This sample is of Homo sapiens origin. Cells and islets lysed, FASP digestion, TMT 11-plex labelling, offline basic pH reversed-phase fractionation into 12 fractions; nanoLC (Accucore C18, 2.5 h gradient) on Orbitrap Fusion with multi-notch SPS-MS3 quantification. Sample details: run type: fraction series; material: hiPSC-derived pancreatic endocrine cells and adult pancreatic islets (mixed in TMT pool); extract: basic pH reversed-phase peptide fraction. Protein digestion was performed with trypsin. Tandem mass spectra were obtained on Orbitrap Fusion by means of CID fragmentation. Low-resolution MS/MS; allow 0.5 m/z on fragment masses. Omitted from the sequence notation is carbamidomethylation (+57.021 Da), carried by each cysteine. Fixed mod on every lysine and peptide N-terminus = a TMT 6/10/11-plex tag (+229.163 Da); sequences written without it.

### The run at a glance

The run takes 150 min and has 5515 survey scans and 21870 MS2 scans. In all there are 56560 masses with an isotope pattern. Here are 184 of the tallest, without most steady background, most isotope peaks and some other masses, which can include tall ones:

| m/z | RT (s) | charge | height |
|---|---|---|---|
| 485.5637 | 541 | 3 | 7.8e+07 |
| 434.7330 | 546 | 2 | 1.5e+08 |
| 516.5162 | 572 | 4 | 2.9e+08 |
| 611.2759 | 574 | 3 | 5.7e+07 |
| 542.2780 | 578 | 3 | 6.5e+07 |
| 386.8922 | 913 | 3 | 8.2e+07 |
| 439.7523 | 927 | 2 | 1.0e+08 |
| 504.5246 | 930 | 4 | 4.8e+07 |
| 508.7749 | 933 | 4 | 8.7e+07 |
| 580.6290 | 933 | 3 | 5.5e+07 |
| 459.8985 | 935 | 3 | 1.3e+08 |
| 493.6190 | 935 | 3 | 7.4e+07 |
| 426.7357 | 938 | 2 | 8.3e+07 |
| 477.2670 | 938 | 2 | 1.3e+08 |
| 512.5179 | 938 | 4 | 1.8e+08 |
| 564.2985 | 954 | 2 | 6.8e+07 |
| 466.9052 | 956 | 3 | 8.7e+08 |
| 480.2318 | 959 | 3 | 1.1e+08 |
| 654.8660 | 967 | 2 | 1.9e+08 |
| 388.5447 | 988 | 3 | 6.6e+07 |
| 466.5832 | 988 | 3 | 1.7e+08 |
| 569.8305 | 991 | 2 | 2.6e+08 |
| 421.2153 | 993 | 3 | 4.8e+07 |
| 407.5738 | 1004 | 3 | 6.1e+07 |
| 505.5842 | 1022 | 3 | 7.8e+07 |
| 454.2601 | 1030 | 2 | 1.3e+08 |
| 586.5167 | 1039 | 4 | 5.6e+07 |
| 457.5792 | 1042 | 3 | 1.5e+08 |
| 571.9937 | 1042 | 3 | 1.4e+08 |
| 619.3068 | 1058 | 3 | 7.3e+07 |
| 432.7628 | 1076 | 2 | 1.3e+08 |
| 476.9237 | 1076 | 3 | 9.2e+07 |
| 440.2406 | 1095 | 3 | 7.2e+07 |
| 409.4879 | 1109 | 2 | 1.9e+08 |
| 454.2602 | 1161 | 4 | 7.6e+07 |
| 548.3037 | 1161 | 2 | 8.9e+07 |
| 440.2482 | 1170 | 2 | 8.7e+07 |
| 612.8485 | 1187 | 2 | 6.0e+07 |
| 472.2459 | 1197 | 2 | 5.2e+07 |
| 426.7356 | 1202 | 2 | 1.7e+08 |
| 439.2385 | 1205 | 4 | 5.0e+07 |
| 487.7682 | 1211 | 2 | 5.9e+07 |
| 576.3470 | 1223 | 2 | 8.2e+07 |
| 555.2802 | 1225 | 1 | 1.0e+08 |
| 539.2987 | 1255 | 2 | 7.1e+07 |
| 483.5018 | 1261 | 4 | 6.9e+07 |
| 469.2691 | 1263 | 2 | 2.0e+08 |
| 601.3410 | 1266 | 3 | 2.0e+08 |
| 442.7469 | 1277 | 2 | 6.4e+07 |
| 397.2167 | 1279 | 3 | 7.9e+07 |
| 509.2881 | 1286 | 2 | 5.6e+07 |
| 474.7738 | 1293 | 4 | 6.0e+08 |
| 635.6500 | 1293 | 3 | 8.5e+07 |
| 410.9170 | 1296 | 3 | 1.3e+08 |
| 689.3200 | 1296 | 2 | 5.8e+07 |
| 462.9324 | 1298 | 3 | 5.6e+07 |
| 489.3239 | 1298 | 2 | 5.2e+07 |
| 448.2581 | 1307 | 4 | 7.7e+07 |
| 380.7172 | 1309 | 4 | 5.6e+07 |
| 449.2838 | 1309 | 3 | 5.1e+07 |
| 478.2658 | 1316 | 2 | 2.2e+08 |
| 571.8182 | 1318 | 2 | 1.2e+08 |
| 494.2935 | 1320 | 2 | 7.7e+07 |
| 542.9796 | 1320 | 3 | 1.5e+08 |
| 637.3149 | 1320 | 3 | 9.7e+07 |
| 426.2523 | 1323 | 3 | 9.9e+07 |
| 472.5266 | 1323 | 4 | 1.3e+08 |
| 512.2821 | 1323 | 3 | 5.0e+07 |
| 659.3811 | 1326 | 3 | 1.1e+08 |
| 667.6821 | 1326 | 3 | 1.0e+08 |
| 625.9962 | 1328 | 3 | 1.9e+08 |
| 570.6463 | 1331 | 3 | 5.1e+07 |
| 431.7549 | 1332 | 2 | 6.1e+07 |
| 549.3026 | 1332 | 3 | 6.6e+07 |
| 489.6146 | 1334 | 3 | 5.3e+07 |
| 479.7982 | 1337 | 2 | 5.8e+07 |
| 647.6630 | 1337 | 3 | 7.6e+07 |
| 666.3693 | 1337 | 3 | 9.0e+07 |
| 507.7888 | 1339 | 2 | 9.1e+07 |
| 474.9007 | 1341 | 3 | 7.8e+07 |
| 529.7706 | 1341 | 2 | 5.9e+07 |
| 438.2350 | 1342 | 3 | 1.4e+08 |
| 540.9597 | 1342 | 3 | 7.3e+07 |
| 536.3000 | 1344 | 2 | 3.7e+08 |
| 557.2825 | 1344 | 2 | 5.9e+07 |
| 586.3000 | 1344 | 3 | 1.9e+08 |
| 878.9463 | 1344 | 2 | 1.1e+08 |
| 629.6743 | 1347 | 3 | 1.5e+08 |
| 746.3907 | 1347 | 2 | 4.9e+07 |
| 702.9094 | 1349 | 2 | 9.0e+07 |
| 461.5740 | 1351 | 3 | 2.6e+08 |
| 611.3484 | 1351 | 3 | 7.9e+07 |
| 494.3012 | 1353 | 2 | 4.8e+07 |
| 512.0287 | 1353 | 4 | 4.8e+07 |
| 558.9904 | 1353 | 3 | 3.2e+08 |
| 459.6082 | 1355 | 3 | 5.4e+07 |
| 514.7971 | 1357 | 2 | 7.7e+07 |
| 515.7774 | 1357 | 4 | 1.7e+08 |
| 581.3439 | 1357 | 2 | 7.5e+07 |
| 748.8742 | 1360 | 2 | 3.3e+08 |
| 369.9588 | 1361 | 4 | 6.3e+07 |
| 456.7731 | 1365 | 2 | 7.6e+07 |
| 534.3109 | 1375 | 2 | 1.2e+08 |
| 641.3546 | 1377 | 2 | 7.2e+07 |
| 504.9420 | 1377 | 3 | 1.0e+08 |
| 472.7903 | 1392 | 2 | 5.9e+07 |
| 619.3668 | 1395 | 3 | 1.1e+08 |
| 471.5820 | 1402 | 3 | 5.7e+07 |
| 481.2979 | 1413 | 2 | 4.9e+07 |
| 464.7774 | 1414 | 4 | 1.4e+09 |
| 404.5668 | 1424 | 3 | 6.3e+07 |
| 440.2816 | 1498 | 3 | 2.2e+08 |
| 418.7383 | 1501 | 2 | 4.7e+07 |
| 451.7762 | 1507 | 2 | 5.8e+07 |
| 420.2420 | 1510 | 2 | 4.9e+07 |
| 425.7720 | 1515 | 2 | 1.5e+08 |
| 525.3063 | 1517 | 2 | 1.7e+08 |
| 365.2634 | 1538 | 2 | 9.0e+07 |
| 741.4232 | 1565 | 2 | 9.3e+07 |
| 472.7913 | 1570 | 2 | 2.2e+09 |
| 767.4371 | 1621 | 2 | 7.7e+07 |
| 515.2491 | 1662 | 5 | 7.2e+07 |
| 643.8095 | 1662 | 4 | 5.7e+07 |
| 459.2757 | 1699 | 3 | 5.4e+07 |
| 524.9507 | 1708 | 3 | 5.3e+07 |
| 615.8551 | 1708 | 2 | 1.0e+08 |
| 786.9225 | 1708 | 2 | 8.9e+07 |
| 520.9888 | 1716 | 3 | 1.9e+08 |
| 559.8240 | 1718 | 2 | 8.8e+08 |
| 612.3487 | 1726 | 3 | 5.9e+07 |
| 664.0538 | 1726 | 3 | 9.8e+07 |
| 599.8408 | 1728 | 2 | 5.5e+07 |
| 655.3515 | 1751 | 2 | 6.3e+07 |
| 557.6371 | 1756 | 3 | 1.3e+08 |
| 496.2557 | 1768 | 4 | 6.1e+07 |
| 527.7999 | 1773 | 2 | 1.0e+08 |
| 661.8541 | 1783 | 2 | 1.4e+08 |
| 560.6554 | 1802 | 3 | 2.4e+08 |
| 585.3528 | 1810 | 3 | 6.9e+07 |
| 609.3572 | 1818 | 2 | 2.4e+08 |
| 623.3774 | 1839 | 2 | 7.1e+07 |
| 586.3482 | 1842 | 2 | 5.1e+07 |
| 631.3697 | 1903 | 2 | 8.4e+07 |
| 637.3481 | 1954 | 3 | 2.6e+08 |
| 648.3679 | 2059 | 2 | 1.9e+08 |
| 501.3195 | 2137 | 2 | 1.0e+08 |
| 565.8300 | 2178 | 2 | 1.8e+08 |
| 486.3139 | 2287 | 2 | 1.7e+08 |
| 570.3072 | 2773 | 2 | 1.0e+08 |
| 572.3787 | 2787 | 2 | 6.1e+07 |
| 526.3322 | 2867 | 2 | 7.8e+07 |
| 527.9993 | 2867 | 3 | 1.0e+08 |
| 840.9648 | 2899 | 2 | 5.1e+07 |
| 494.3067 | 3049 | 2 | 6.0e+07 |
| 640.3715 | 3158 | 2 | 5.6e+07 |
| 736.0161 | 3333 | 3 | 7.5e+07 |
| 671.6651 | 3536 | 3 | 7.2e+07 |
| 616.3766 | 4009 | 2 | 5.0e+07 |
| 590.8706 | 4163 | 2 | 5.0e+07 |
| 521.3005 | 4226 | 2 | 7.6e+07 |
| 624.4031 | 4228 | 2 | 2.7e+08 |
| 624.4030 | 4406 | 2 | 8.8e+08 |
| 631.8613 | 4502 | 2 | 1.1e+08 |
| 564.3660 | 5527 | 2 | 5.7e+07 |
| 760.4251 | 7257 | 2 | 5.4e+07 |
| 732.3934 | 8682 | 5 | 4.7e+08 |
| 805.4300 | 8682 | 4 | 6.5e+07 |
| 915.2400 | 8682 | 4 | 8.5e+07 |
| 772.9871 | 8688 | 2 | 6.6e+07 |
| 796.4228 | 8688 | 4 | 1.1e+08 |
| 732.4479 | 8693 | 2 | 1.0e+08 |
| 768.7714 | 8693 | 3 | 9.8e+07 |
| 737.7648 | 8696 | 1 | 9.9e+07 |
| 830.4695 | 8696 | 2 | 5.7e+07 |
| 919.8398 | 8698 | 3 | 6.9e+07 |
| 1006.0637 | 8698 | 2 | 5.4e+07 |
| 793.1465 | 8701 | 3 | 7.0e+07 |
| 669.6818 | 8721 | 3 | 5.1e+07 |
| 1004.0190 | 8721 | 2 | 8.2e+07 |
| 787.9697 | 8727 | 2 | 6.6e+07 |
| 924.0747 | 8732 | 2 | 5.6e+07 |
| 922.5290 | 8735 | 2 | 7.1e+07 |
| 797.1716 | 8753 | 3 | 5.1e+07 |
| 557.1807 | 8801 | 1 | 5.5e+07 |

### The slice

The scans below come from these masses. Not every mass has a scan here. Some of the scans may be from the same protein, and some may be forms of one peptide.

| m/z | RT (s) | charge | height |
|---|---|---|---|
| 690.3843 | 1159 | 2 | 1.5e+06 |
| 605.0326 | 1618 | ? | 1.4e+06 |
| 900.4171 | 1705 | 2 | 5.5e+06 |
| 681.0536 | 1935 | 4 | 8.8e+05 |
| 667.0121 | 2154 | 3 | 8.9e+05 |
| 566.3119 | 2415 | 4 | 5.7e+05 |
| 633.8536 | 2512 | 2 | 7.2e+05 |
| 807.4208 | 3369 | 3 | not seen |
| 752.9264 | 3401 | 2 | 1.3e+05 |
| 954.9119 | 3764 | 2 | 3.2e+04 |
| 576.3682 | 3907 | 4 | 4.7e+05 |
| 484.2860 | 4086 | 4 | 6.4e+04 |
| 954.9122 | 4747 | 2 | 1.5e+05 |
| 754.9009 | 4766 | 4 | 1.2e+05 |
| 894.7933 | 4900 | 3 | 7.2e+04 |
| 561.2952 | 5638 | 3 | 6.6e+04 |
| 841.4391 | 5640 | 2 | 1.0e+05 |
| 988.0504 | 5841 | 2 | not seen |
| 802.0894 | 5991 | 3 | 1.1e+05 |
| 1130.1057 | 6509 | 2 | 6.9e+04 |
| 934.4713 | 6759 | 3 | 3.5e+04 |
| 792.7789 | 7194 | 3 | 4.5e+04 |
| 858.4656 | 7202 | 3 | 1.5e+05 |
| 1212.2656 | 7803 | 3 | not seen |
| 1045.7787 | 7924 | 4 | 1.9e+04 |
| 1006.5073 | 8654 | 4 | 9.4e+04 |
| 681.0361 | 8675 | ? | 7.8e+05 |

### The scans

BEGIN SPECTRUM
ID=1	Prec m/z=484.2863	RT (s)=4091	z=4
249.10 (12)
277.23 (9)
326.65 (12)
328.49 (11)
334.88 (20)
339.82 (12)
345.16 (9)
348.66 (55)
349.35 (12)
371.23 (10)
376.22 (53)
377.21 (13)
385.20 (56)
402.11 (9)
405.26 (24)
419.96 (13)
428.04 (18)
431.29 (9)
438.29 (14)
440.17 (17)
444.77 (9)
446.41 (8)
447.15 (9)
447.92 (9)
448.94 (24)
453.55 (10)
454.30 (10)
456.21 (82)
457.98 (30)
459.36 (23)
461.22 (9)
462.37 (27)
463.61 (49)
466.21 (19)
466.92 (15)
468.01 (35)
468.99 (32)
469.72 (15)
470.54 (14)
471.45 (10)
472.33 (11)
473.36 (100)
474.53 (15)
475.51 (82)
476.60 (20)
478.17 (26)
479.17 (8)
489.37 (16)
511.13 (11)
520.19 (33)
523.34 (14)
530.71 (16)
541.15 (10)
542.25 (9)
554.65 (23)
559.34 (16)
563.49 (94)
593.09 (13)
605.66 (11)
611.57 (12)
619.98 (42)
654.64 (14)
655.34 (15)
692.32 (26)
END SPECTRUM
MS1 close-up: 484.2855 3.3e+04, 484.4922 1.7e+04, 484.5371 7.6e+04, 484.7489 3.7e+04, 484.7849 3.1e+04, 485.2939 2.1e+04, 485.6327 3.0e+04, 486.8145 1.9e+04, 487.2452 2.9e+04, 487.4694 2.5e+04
Peptide matches:
- DLTHLSLANNHIK - very strong, 99%
Matched peaks:
y8^2+ 563.49
b4^2+ 348.66
y1 376.22
y6^2+ 463.61
y9^2+ 619.98
y7^2+ 520.19
b6^2+ 448.94
b3 559.34
y2 489.37
y1 iso1 377.21
b1 345.16

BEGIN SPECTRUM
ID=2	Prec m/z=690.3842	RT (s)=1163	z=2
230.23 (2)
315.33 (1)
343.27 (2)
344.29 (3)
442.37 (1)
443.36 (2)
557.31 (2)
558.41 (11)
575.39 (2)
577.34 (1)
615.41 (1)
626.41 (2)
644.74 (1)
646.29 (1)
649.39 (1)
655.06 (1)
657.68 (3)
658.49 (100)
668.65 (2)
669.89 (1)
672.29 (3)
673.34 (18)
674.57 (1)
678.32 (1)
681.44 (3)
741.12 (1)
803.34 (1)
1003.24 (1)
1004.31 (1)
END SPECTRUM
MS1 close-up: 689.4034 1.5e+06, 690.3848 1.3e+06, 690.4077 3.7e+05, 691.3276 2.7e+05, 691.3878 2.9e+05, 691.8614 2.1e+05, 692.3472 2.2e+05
Peptide matches:
- M[+15.9949]AEVEAQK - moderate, 70%
- EMSIDQAK - very weak, 5%
- other - very weak, 25%
Another sequence also explains some of the peaks.
Matched peaks (first sequence):
b4-18 658.49
y3-17 558.41
parent-18^2+ 681.44
y3 575.39
y3-18 557.31

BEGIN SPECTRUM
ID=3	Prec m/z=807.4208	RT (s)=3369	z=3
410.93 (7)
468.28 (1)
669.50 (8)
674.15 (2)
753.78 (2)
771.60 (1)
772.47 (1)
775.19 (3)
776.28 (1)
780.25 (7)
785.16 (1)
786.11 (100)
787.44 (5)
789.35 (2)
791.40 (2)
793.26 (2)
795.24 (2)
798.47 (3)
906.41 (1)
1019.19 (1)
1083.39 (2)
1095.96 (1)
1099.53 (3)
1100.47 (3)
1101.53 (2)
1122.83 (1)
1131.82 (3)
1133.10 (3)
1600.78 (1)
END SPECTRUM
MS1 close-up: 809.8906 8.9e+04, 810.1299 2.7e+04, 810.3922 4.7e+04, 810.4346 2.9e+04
Peptide matches:
- SVEEFM[+15.9949]DSSVEDSKK - strong, 90%
Matched peaks:
y8^2+ 669.50
y3^2+ 410.93
b7 1083.39
b12 1600.78

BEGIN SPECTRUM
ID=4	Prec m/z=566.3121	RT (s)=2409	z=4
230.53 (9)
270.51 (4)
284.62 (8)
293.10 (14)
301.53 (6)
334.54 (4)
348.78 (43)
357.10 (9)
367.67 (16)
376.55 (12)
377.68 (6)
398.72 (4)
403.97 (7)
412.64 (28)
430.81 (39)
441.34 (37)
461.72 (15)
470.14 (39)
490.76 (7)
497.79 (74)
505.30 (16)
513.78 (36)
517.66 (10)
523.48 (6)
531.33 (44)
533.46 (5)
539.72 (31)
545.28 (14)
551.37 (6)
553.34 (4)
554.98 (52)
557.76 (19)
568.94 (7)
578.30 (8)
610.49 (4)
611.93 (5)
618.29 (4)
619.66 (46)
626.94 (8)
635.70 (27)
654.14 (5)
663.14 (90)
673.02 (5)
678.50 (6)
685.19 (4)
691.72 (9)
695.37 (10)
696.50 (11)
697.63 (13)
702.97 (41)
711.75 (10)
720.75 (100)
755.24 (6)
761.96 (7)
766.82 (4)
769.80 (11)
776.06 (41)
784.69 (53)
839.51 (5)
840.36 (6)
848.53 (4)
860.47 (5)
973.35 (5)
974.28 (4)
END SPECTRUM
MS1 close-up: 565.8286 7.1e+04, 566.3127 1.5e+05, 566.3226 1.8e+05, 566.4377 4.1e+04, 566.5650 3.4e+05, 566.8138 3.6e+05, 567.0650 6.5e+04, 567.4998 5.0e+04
Peptide matches:
- AEHQQDSEDLFKK - very strong, 99%
Matched peaks:
y8^2+ 720.75
y7^2+ 663.14
y9^2+ 784.69
y5^2+ 554.98
y6^2+ 619.66
b6^2+ 470.14
b5^2+ 412.64
b9^2+ 635.70
y2^2+ 367.67
b4 695.37
b10^2+ 691.72
y10^2+ 848.53

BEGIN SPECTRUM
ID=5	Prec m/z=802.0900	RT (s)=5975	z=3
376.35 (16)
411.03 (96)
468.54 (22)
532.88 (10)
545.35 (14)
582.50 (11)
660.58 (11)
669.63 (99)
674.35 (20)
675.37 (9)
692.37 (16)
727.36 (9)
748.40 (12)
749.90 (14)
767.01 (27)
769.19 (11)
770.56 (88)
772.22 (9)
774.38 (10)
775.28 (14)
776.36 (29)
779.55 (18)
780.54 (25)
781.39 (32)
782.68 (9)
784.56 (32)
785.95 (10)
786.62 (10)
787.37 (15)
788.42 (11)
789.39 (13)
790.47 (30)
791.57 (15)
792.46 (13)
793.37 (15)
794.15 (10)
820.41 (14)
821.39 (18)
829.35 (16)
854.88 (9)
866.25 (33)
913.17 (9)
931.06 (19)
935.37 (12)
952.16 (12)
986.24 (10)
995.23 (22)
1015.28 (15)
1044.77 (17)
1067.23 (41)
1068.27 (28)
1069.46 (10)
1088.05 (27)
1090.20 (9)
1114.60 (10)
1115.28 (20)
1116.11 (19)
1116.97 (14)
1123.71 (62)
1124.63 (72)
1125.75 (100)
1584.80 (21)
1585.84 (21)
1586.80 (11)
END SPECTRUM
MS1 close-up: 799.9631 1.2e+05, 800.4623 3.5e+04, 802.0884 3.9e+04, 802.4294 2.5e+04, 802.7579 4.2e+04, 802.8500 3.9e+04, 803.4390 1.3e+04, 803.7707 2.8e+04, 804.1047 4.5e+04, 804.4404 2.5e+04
Against scan 3, this peptide measures about 15.99 Da lighter. The peaks in common include that scan's y3^2+ and y8^2+. Moved by the same mass: that scan's b7 to 1067.23, b12 to 1584.80.
Peptide matches:
- SVEEFMDSSVEDSKK - very strong, 99%
Matched peaks:
y8^2+ 669.63
y3^2+ 411.03
b7 1067.23
y11^2+ 866.25
b7 iso1 1068.27
y4^2+ 468.54
y13^2+ 995.23
b12 1584.80
b12 iso1 1585.84
b4 674.35
b5 821.39
y14^2+ 1044.77
y1 376.35
b14^2+ 1015.28
b3 545.35
y3 820.41
y6^2+ 582.50
y5^2+ 532.88
b4 iso1 675.37
y9^2+ 727.36

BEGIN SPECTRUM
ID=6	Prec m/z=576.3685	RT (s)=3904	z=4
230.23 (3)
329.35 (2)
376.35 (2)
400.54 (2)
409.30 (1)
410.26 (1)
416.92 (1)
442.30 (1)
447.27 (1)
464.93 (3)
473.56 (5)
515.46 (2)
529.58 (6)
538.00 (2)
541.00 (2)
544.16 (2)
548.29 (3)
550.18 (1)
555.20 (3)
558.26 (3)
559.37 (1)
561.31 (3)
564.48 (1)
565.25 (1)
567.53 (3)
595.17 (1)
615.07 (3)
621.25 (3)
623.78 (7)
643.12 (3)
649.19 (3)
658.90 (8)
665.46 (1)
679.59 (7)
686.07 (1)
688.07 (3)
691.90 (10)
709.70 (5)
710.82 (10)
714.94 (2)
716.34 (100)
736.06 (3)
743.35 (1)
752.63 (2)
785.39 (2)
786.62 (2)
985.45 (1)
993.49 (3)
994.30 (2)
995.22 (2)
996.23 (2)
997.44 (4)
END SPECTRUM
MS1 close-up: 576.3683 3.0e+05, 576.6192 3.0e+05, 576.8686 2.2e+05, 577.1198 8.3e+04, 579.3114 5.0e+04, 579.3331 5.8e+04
Peptide matches:
- VLKEEGNELVKK - very strong, 99%
Matched peaks:
y2-17 716.34
y4^2+ 473.56
b9^2+ 736.06
y8^2+ 688.07
y1 376.35
y5^2+ 538.00
b10^2+ 785.39
b3^2+ 400.54

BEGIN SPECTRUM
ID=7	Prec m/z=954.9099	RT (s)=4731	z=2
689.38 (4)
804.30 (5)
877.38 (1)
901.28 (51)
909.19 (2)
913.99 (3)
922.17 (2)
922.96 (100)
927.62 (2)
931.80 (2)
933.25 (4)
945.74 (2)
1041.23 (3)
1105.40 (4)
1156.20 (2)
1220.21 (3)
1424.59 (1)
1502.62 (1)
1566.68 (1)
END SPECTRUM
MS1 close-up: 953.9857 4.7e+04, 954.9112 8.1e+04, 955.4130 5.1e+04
Peptide matches:
- LCADDECSMLM[+15.9949]YR - moderate, 80%
- LCADDECSM[+15.9949]LMYR - very weak, 5%
The doubt is over which residue is modified.
Matched peaks (first sequence):
b5 804.30
b4 689.38
b6 933.25
y8 1105.40
y9 1220.21
b10 1424.59

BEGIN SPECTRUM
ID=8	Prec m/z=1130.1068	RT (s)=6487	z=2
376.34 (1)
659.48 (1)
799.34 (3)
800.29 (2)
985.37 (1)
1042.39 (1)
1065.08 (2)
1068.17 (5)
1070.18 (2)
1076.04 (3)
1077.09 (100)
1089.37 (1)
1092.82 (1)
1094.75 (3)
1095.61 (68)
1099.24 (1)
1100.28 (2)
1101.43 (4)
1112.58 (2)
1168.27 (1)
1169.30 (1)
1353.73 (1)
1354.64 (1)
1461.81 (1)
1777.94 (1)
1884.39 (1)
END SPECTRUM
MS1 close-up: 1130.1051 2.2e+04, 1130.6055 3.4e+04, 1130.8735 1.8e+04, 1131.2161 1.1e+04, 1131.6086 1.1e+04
Peptide matches:
- VQVQDNEGCP[+15.9949]VEALVK - weak, 40%
- other - weak, 60%
Matched peaks:
b5 799.34
b5 iso1 800.29
y1 376.34
y4 659.48

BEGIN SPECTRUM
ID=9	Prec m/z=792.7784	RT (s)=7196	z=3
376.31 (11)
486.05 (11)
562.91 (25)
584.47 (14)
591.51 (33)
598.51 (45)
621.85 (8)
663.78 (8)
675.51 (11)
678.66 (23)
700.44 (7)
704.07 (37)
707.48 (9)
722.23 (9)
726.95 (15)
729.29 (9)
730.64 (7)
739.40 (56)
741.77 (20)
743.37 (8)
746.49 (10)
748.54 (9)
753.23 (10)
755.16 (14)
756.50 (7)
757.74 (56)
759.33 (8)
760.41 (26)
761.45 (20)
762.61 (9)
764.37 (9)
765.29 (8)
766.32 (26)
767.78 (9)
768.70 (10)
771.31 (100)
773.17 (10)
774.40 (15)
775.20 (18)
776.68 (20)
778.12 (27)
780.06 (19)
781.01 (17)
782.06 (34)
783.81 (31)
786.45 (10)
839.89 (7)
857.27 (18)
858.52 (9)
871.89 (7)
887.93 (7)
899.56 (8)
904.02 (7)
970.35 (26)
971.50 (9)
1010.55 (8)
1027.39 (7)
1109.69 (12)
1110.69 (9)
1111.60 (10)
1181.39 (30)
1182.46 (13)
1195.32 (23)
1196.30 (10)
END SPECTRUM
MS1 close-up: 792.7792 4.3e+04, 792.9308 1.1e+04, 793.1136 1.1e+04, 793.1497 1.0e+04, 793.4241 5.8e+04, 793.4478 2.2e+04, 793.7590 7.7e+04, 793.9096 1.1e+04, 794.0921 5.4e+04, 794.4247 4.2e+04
Peptide matches:
- ERLEAAAPGAPGGLAGQLEALR - very strong, 99%
Matched peaks:
y16^2+ 739.40
b10^2+ 598.51
y15^2+ or b13^2+ 704.07
y12^2+ 591.51
y12 1181.39
y9 or b7 970.35
b14^2+ 760.41
b9^2+ 562.91
b10 1195.32
y17^2+ 775.20
y8 857.27
y12 iso1 1182.46
b12^2+ 675.51
y7 786.45
b10 iso1 1196.30
y6 729.29
b6 899.56
y10 1027.39

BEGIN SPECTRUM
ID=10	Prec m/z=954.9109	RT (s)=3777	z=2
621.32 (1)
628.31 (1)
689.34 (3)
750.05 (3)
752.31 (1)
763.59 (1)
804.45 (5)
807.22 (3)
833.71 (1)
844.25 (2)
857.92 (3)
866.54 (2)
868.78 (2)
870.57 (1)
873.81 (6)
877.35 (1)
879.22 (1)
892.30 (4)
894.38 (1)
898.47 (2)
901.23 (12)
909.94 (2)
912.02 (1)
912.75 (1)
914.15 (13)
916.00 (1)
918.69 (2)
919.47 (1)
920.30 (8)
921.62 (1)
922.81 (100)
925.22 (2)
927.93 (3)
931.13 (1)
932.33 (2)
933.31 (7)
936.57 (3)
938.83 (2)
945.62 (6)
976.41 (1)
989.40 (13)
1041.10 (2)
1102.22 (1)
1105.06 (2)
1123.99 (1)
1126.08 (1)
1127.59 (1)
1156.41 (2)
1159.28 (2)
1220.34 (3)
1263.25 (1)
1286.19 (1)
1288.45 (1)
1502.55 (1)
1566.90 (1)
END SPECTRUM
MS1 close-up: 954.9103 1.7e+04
Peptide matches:
- LCADDECSM[+15.9949]LMYR - weak, 50%
- LCADDECSMLM[+15.9949]YR - weak, 40%
The doubt is over which residue is modified.
Matched peaks (first sequence):
b6 933.31
b5 804.45
b4 689.34
y9 1220.34

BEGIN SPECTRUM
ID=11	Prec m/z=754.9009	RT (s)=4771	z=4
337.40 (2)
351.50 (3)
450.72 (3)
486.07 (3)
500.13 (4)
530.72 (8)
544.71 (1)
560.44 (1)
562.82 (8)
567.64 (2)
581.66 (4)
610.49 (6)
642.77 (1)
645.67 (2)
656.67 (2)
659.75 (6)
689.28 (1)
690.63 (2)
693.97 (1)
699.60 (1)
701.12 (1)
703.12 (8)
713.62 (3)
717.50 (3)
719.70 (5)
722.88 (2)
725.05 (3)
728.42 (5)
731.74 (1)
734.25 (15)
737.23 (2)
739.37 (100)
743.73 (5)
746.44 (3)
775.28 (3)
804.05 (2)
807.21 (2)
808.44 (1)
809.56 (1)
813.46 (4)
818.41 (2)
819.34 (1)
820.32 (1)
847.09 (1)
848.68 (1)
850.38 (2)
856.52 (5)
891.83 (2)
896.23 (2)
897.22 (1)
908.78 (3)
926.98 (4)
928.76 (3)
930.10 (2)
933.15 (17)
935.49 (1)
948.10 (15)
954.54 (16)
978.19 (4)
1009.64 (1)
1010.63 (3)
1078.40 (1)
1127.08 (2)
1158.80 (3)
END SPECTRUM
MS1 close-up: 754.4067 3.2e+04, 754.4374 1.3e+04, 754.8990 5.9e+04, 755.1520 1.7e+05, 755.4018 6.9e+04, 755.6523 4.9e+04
Peptide matches:
- NKPTVYGVSPNYDKWEM[+15.9949]ER - strong, 95%
Matched peaks:
b9^2+ 703.12
y17^2+ 1158.80

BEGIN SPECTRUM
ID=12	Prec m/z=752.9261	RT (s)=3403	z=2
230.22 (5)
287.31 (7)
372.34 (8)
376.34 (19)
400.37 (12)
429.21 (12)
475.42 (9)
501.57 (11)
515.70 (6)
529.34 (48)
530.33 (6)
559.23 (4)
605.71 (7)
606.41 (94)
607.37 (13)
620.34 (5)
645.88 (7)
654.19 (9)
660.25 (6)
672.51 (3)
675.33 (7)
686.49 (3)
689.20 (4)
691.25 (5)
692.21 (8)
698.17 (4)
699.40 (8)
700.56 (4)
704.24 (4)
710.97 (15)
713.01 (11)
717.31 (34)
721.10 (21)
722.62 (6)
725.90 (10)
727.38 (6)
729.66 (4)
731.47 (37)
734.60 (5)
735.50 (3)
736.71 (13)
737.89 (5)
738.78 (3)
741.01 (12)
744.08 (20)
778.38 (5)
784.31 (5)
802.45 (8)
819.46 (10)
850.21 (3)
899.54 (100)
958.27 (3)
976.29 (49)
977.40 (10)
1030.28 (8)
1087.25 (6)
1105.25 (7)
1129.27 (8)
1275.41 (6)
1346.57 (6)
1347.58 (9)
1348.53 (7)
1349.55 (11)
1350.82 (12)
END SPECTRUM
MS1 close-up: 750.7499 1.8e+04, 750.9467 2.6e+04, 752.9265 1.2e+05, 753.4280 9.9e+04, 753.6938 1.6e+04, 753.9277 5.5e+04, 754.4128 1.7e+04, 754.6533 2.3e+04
Peptide matches:
- GIEPTGN[+0.9840]MVK - very strong, 99%
Matched peaks:
b7 899.54
y3 606.41
b3 529.34
parent-18^2+ 744.08
y1 376.34
y3 iso1 607.37
b2 400.37
y2 475.42
a2 372.34
a5 699.40
b1 287.31
b5 727.38
b3 iso1 530.33
y5 778.38

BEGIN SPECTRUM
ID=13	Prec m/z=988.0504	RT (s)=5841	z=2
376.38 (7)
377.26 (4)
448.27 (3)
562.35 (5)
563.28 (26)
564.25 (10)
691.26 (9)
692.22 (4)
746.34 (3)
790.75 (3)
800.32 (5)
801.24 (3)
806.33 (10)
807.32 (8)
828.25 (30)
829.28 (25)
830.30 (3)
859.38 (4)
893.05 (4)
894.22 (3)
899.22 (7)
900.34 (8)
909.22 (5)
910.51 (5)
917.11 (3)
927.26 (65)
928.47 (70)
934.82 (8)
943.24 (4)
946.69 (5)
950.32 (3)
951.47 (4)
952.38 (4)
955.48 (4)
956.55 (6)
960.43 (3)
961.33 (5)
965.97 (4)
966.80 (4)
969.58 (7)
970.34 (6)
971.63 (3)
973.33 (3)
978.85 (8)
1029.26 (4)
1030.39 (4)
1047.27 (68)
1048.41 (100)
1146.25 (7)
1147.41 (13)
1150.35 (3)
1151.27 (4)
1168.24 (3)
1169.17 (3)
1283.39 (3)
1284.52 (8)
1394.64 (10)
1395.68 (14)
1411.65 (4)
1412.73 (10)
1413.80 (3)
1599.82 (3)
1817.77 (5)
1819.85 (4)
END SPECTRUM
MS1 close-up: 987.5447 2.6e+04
Peptide matches:
- FADQHVPGSPFSVK isolated at M+1 - very strong, 99%
Matched peaks:
y8 1047.27
b6 927.26
b5 828.25
b3 563.28
b11-17 1395.68
b11 1412.73
y5 806.33
b3 iso1 564.25
b11-18 or y11-17 1394.64
b4 691.26
a6 899.22
b6-17 910.51
b6-18 909.22
a5 800.32
y3 562.35
y8-17 1030.39
b9-17 1151.27
y11 1411.65
b9-18 1150.35
y7 950.32
b2 448.27
b11 iso1 1413.80

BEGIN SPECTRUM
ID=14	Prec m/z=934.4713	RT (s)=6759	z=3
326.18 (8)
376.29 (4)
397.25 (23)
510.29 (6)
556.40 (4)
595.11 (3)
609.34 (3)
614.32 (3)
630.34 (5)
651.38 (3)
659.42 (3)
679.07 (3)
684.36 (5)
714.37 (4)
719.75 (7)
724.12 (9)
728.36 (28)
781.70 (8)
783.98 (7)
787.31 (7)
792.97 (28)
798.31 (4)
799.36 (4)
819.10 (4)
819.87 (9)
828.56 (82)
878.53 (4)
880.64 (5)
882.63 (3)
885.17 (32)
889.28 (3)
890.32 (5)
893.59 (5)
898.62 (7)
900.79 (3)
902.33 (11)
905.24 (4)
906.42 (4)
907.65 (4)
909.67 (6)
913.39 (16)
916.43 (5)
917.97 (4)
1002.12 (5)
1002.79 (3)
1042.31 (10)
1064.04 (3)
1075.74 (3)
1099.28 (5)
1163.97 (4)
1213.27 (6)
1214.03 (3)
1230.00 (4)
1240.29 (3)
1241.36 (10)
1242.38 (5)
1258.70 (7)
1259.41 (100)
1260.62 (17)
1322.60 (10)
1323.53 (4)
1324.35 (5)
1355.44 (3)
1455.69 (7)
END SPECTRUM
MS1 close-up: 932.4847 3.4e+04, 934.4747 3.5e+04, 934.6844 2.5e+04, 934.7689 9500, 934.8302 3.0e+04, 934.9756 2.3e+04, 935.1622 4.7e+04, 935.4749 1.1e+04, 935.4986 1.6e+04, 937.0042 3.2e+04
Peptide matches:
- VQVQDNEGCPVEALVKDNGNGT - strong, 90%
Matched peaks:
b9 1259.41
b13^2+ 828.56
b14^2+ 885.17
b11^2+ 728.36
b12^2+ 792.97
b6 913.39
b9-18 1241.36
b7 1042.31
b13-18^2+ or b13-17^2+ 819.87
b11 1455.69
b4 684.36
y7-18 916.43
y17^2+ 1002.12
b3 556.40
b5 799.36
y10^2+ 609.34

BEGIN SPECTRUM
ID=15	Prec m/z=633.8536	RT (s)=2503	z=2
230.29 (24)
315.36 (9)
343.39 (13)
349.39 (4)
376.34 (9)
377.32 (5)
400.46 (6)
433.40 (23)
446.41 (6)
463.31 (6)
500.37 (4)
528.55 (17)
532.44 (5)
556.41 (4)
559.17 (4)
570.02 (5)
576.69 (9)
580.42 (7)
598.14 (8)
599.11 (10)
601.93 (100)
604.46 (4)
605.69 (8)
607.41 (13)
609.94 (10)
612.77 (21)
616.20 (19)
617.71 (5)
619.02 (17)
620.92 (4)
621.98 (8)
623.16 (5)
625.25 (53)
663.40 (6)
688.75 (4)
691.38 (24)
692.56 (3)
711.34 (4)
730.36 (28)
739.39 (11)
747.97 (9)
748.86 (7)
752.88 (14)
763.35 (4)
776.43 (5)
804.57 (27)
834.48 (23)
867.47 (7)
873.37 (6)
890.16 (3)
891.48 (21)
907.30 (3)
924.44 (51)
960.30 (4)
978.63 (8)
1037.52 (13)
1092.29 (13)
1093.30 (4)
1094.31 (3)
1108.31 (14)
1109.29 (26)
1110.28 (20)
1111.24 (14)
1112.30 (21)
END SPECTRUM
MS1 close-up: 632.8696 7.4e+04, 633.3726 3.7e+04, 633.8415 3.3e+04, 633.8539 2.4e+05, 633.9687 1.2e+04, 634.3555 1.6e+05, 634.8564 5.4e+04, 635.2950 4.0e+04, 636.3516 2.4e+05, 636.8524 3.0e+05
Peptide matches:
- IGQYLSSNR - very strong, 99%
Matched peaks:
parent-18^2+ 625.25
y8 924.44
b5 804.57
b4 691.38
b6 891.48
b3 528.55
b1 343.39
y6 739.39
a1 315.36
y3 376.34
b7 978.63
y7 867.47
b6-18 873.37
b2 400.46
y4 463.31
a4 663.40
a5 776.43
a3 500.37
b4 iso1 692.56

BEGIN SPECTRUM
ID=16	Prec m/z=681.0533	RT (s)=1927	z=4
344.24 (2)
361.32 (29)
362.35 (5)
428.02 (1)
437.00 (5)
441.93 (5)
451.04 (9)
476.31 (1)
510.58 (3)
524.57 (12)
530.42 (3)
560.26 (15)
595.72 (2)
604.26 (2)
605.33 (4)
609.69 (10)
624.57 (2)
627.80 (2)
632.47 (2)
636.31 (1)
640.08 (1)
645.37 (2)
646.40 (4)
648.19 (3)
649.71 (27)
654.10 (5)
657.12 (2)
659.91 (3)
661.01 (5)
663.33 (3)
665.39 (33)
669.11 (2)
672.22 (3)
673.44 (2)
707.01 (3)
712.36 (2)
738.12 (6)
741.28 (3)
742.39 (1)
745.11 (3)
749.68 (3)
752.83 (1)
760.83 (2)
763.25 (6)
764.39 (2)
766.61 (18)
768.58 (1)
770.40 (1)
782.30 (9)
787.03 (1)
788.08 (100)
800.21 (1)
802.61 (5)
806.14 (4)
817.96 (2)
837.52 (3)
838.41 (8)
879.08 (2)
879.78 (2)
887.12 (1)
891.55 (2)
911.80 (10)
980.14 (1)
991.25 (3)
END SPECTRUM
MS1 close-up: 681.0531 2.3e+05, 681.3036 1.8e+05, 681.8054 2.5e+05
Peptide matches:
- SGCAASHFAVQECM[+15.9949]AQHQDWR - very strong, 99%
Matched peaks:
b19^3+ 788.08
y2 361.32
b9^2+ 560.26
b8^2+ 524.57
b10^2+ 609.69
y14^2+ 911.80
b7^2+ 451.04
b6 763.25
b12^2+ 738.12
y2 iso1 362.35
b4 605.33
y5 741.28
b6 iso1 764.39
y4 604.26
b13^2+ 817.96
y5 iso1 742.39

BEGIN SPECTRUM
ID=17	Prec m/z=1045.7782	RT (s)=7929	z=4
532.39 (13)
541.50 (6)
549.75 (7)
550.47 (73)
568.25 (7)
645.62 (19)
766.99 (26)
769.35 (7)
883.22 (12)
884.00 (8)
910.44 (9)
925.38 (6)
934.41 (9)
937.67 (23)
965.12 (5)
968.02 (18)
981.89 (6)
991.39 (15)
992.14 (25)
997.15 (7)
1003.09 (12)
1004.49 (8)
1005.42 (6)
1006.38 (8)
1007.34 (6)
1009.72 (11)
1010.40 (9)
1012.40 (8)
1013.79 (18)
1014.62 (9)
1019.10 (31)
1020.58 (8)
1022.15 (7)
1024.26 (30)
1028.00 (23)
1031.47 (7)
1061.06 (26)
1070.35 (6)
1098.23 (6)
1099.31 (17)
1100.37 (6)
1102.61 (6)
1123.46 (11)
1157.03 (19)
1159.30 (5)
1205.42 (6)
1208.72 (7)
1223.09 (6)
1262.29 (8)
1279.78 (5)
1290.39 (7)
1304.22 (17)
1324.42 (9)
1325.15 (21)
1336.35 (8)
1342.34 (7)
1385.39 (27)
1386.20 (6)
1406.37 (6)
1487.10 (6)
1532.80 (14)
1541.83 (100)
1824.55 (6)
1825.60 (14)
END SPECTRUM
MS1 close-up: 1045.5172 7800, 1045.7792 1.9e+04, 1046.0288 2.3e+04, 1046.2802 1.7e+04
Peptide matches:
- LNVFKNDQDTWDYTNPNLSGQGDPGSNPN[+0.9840]KR - strong, 85%
- other - very weak, 15%
Matched peaks:
y8^2+ 550.47
b9^2+ 766.99
b7^2+ 645.62
b15^2+ 1157.03
b12^2+ 968.02
y17^2+ 991.39
b9 1532.80
y2 532.39
y25^3+ 1003.09
y19^2+ 1123.46
b11^2+ 910.44
y22^2+ 1324.42
y16^2+ 934.41

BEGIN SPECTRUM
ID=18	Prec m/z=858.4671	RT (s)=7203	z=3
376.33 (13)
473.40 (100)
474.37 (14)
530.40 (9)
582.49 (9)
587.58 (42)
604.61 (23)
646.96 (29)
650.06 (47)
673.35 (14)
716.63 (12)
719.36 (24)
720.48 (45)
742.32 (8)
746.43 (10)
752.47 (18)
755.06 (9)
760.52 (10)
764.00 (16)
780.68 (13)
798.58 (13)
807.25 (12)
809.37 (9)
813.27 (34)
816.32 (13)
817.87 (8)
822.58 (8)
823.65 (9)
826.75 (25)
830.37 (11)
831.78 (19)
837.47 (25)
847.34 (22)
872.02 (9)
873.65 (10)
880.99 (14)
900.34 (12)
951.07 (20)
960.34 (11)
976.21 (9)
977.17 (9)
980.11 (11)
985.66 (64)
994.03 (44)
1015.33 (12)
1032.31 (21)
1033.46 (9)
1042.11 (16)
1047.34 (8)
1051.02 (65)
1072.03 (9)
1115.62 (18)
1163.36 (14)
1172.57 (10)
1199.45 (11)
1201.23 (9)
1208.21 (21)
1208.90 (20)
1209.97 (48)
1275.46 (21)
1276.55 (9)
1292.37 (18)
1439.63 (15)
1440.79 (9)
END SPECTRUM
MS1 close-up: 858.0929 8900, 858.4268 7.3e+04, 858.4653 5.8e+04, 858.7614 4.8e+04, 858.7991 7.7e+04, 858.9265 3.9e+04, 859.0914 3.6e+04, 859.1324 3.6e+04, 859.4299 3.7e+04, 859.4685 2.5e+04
Peptide matches:
- NSLESISSIDRELSPEGPGK - strong, 95%
Matched peaks:
y10^2+ 650.06
b16^2+ 994.03
y6 813.27
b13^2+ 837.47
b10 1275.46
y16^2+ 951.07
y19^2+ 1115.62
y12^2+ 764.00
b14^2+ 880.99
b4 673.35
y1 376.33
b12^2+ 780.68
y7 900.34
y17^2+ 1015.33
y13^2+ 807.25
b7 960.34
y3 530.40
b14-18^2+ 872.02
y18^2+ 1072.03
b10 iso1 1276.55
b8 1047.34
b5-18 742.32

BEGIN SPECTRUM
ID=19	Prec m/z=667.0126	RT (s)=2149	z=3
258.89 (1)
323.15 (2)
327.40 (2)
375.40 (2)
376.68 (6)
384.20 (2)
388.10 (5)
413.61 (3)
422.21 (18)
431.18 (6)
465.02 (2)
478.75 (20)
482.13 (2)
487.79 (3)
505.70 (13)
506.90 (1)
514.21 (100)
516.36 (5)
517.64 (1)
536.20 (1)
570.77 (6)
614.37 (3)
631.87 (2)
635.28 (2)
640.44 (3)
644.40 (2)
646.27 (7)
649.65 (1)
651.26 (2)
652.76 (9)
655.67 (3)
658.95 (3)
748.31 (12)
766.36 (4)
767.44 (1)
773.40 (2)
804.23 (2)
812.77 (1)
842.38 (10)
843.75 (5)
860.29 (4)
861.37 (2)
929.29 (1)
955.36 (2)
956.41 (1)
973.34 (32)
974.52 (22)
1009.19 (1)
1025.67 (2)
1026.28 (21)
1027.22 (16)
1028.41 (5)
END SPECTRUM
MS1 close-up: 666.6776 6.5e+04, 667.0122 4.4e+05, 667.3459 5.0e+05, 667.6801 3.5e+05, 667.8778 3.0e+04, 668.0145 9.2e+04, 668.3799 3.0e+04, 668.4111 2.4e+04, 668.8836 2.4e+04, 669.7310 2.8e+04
Peptide matches:
- SAQQESLPYNM[+15.9949]EK - very strong, 99%
Matched peaks:
y6^2+ 514.21
b7 973.34
b7 iso1 974.52
y6 1026.28
b7-18^2+ or b7-17^2+ 478.75
b6-18^2+ or b6-17^2+ 422.21
y6 iso1 1027.22
y4-18 or b11^2+ 748.31
y12^2+ or b6-18 842.38
b2 388.10
b3 516.36
b6 860.29
y4 766.36
y3-17 635.28
b4 644.40
b5 773.40
b6 iso1 861.37
y4 iso1 767.44

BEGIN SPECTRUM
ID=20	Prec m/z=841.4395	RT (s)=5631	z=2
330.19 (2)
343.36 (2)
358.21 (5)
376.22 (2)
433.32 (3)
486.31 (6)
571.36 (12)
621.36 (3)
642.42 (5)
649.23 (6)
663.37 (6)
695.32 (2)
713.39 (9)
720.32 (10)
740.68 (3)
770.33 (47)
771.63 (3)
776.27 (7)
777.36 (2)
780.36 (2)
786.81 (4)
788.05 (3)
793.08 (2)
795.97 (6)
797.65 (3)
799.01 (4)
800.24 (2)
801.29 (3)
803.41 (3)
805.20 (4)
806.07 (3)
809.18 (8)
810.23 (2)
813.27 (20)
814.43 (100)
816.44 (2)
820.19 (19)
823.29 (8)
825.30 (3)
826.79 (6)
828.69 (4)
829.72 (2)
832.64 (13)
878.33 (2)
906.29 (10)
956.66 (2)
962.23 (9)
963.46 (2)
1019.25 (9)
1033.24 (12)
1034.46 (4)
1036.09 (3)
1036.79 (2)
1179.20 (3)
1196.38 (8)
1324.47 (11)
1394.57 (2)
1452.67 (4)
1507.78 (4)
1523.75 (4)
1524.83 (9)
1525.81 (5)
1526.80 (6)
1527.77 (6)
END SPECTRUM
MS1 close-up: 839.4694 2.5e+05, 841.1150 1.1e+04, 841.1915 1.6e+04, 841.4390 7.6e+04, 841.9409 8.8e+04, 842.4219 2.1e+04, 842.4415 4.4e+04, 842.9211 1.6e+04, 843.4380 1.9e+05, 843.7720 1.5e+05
Peptide matches:
- QQYAWLCSQLR - very strong, 99%
Matched peaks:
y8 1033.24
y10 1324.47
b5 906.29
b4 720.32
y7 962.23
b6 1019.25
y9 1196.38
y6 776.27
b3 649.23
b1 358.21
b10 1507.78
a3 621.36
y6 iso1 777.36
a5 878.33
b9 1394.57
a1 330.19

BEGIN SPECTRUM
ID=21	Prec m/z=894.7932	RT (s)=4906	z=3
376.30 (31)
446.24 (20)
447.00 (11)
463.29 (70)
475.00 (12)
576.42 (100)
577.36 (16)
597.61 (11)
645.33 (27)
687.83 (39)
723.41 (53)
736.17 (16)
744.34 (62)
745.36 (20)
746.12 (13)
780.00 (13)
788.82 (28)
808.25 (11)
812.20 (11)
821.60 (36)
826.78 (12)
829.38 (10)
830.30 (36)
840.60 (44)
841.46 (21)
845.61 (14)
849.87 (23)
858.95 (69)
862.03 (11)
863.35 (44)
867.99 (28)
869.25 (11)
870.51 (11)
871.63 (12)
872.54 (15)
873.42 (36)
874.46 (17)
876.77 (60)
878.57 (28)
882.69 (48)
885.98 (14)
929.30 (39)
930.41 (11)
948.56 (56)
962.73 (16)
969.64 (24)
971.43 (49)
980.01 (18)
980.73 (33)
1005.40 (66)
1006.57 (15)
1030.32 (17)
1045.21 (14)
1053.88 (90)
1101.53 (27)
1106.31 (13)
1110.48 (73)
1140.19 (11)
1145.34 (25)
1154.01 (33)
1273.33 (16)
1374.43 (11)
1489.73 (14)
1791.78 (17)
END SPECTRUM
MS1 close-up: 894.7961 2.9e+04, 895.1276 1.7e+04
Peptide matches:
- QGTEVGQTDQTDSTGGPAFLSK - very strong, 99%
Matched peaks:
y3 576.42
b19^2+ 1053.88
b20^2+ 1110.48
y2 463.29
b15-18^2+ 858.95
y8 1005.40
b5 744.34
y7 948.56
y4 723.41
b18-18^2+ 971.43
b11^2+ 687.83
b14-18^2+ 830.30
b18^2+ 980.73
b21^2+ 1154.01
y1 376.30
b15^2+ 867.99
b13^2+ 788.82
b4 645.33
b20-18^2+ 1101.53
y2-17 or y6^2+ 446.24
b16 1791.78
y3 iso1 577.36
y8 iso1 1006.57
b19-18^2+ 1045.21
b12 1489.73
b13-18^2+ 780.00
y14^2+ 826.78
y7^2+ 475.00
y10^2+ 597.61

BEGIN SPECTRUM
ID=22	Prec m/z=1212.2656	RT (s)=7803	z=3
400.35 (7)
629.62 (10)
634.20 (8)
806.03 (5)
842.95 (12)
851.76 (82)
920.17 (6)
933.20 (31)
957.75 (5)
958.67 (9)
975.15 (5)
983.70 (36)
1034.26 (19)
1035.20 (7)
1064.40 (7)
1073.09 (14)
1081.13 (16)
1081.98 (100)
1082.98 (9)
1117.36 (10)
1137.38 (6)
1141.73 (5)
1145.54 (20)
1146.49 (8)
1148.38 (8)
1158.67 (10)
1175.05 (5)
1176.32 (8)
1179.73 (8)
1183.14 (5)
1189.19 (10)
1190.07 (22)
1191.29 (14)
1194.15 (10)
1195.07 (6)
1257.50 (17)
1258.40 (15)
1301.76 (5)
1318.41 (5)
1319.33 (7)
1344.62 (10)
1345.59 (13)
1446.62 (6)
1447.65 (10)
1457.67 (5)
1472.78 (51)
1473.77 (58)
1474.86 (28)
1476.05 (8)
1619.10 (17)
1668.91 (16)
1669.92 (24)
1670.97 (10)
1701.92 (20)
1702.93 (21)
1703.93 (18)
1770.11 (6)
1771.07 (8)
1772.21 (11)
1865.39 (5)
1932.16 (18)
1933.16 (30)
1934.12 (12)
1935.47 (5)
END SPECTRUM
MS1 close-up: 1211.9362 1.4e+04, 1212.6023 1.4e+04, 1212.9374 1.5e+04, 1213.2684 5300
Peptide matches:
- GIPGFGNTGNISGAPVTYPSAGAQGVNNTASGNNSR isolated at M+1 - moderate, 65%
- GIPGFGNTGNISGAPVTYPSAGAQGVN[+0.9840]NTASGNNSR - very weak, 5%
- other - very weak, 30%
Matched peaks (first sequence):
y22^2+ 1081.98
y18^2+ 851.76
b14 iso1 1473.77
b14 1472.78
y20^2+ 983.70
y19^2+ 933.20
b18 1933.16
y18 iso1 1702.93
y18 1701.92
y24^2+ 1145.54
y10 1034.26
b11 1257.50
b16 1668.91
b11 iso1 1258.40
b18 iso1 1934.12
b11^2+ 629.62
y23^2+ 1117.36
b23^2+ 1158.67
y25^2+ 1189.19
b12 1344.62
y6 634.20
y10 iso1 1035.20
b2 400.35
y15 1446.62
b17 1770.11
y13 1318.41

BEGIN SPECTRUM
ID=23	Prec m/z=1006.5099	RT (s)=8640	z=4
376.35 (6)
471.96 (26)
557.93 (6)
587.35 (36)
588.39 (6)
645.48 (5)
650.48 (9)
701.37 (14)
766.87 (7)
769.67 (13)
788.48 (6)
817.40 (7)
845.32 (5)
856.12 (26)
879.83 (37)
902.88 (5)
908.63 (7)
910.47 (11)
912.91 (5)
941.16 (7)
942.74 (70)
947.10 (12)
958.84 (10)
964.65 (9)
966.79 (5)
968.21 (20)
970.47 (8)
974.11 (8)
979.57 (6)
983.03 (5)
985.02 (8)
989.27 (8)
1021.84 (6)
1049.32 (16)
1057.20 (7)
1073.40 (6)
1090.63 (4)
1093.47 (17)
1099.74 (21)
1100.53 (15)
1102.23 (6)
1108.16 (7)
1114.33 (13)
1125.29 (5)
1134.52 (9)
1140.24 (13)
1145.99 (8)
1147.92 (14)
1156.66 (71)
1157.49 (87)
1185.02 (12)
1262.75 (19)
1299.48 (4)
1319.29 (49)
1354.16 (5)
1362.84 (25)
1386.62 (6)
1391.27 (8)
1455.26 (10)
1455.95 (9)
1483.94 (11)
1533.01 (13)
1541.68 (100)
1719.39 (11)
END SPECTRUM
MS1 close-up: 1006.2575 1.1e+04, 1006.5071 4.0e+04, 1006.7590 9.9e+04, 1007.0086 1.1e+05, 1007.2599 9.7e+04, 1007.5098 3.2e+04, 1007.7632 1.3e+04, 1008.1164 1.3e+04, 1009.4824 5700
Compared with scan 17, this peptide measures about 157.07 Da lighter. The peaks in common include that scan's b7^2+, b9^2+, b11^2+, b12^2+ and b15^2+. Moved by the same mass, divided by the ion's charge: that scan's y8^2+ to 471.96 (y7^2+ here), y16^2+ to 856.12 (y15^2+ here), y17^2+ to 912.91 (y16^2+ here).
Peptide matches:
- LNVFKNDQDTWDYTNPNLSGQGDPGSNPNK - very strong, 99%
Matched peaks:
b23^2+ 1541.68
b15^2+ 1157.49
y27^3+ or b6-18 1156.66
y7 942.74
b18^2+ 1319.29
y3 587.35
y15^2+ 856.12
y7^2+ 471.96
b19^2+ 1362.84
b12^2+ 968.21
b17^2+ 1262.75
y19-18^2+ 1093.47
b13^2+ 1049.32
y4 701.37
b9 or b23-17^2+ 1533.01
y9 1114.33
b11^2+ 910.47
b22^2+ 1483.94
b21^2+ 1455.26
y11^2+ 650.48
b20^2+ 1391.27
b10^2+ 817.40
b9^2+ 766.87
y5 788.48
y9^2+ 557.93
y1 376.35
y12 1386.62
y3 iso1 588.39
b7^2+ 645.48
y6 845.32
y16^2+ 912.91
y11 1299.48

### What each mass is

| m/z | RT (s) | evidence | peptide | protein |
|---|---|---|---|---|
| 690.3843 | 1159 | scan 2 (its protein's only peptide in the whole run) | M[+15.9949]AEVEAQK (uncertain) | TPX2, if the peptide is right (rests on one peptide) |
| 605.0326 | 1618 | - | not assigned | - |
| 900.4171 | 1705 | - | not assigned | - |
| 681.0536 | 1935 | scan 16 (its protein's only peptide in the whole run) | SGCAASHFAVQECM[+15.9949]AQHQDWR | COA4 (rests on one peptide) |
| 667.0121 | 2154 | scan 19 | SAQQESLPYNM[+15.9949]EK | MIA3 |
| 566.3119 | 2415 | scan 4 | AEHQQDSEDLFKK | SUN2 |
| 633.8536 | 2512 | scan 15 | IGQYLSSNR | NF1 |
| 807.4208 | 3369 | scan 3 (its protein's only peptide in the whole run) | SVEEFM[+15.9949]DSSVEDSKK | GCFC2 (rests on one peptide) |
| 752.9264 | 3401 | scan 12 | GIEPTGN[+0.9840]MVK | FLNA (or a close relative) |
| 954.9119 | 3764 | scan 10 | LCADDECSM[+15.9949]LMYR (site uncertain) | MIA3 |
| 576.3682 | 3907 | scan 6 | VLKEEGNELVKK | TOMM34 |
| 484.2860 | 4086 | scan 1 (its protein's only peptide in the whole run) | DLTHLSLANNHIK | LGI2 (rests on one peptide) |
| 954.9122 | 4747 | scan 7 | LCADDECSMLM[+15.9949]YR (site uncertain) | MIA3 |
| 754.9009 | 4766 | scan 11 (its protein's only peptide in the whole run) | NKPTVYGVSPNYDKWEM[+15.9949]ER | ABL1 (rests on one peptide) |
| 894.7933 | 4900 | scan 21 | QGTEVGQTDQTDSTGGPAFLSK | MIA3 |
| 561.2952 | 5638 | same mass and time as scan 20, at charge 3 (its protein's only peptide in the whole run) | QQYAWLCSQLR | METTL13 (rests on one peptide) |
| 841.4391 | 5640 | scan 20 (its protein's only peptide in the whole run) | QQYAWLCSQLR | METTL13 (rests on one peptide) |
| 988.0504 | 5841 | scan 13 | FADQHVPGSPFSVK isolated at M+1 | FLNA |
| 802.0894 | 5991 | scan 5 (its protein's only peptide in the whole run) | SVEEFMDSSVEDSKK | GCFC2 (rests on one peptide) |
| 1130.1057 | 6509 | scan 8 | VQVQDNEGCP[+15.9949]VEALVK (only a guess) | FLNA, if the peptide is right |
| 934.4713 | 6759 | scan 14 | VQVQDNEGCPVEALVKDNGNGT | FLNA |
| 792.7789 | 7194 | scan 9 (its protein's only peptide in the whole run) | ERLEAAAPGAPGGLAGQLEALR | EXOC3L2 (rests on one peptide) |
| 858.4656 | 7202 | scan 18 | NSLESISSIDRELSPEGPGK | SCRIB |
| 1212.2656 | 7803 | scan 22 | GIPGFGNTGNISGAPVTYPSAGAQGVNNTASGNNSR isolated at M+1 (uncertain) | DDX42, if the peptide is right |
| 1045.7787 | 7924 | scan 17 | LNVFKNDQDTWDYTNPNLSGQGDPGSNPN[+0.9840]KR | HNRNPL |
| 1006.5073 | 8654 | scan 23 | LNVFKNDQDTWDYTNPNLSGQGDPGSNPNK | HNRNPL |
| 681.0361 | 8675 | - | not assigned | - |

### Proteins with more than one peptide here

- Scans 7, 10, 19 and 21: 3 peptides of Transport and Golgi organization protein 1 homolog (MIA3, Q5JRA6). These scans cover residues 37-49, 698-719 and 961-973 of its 1907 residues.
- Scans 12, 13 and 14: 3 peptides of Filamin-A (FLNA, P21333). These scans cover residues 290-299, 709-730 and 2120-2133 of its 2647 residues. 1 of the peptides could also come from a close relative. Scan 8 may belong here too.
- Scans 17 and 23: 2 peptides of Heterogeneous nuclear ribonucleoprotein L (HNRNPL, P14866). These scans cover residues 273-303 of its 589 residues.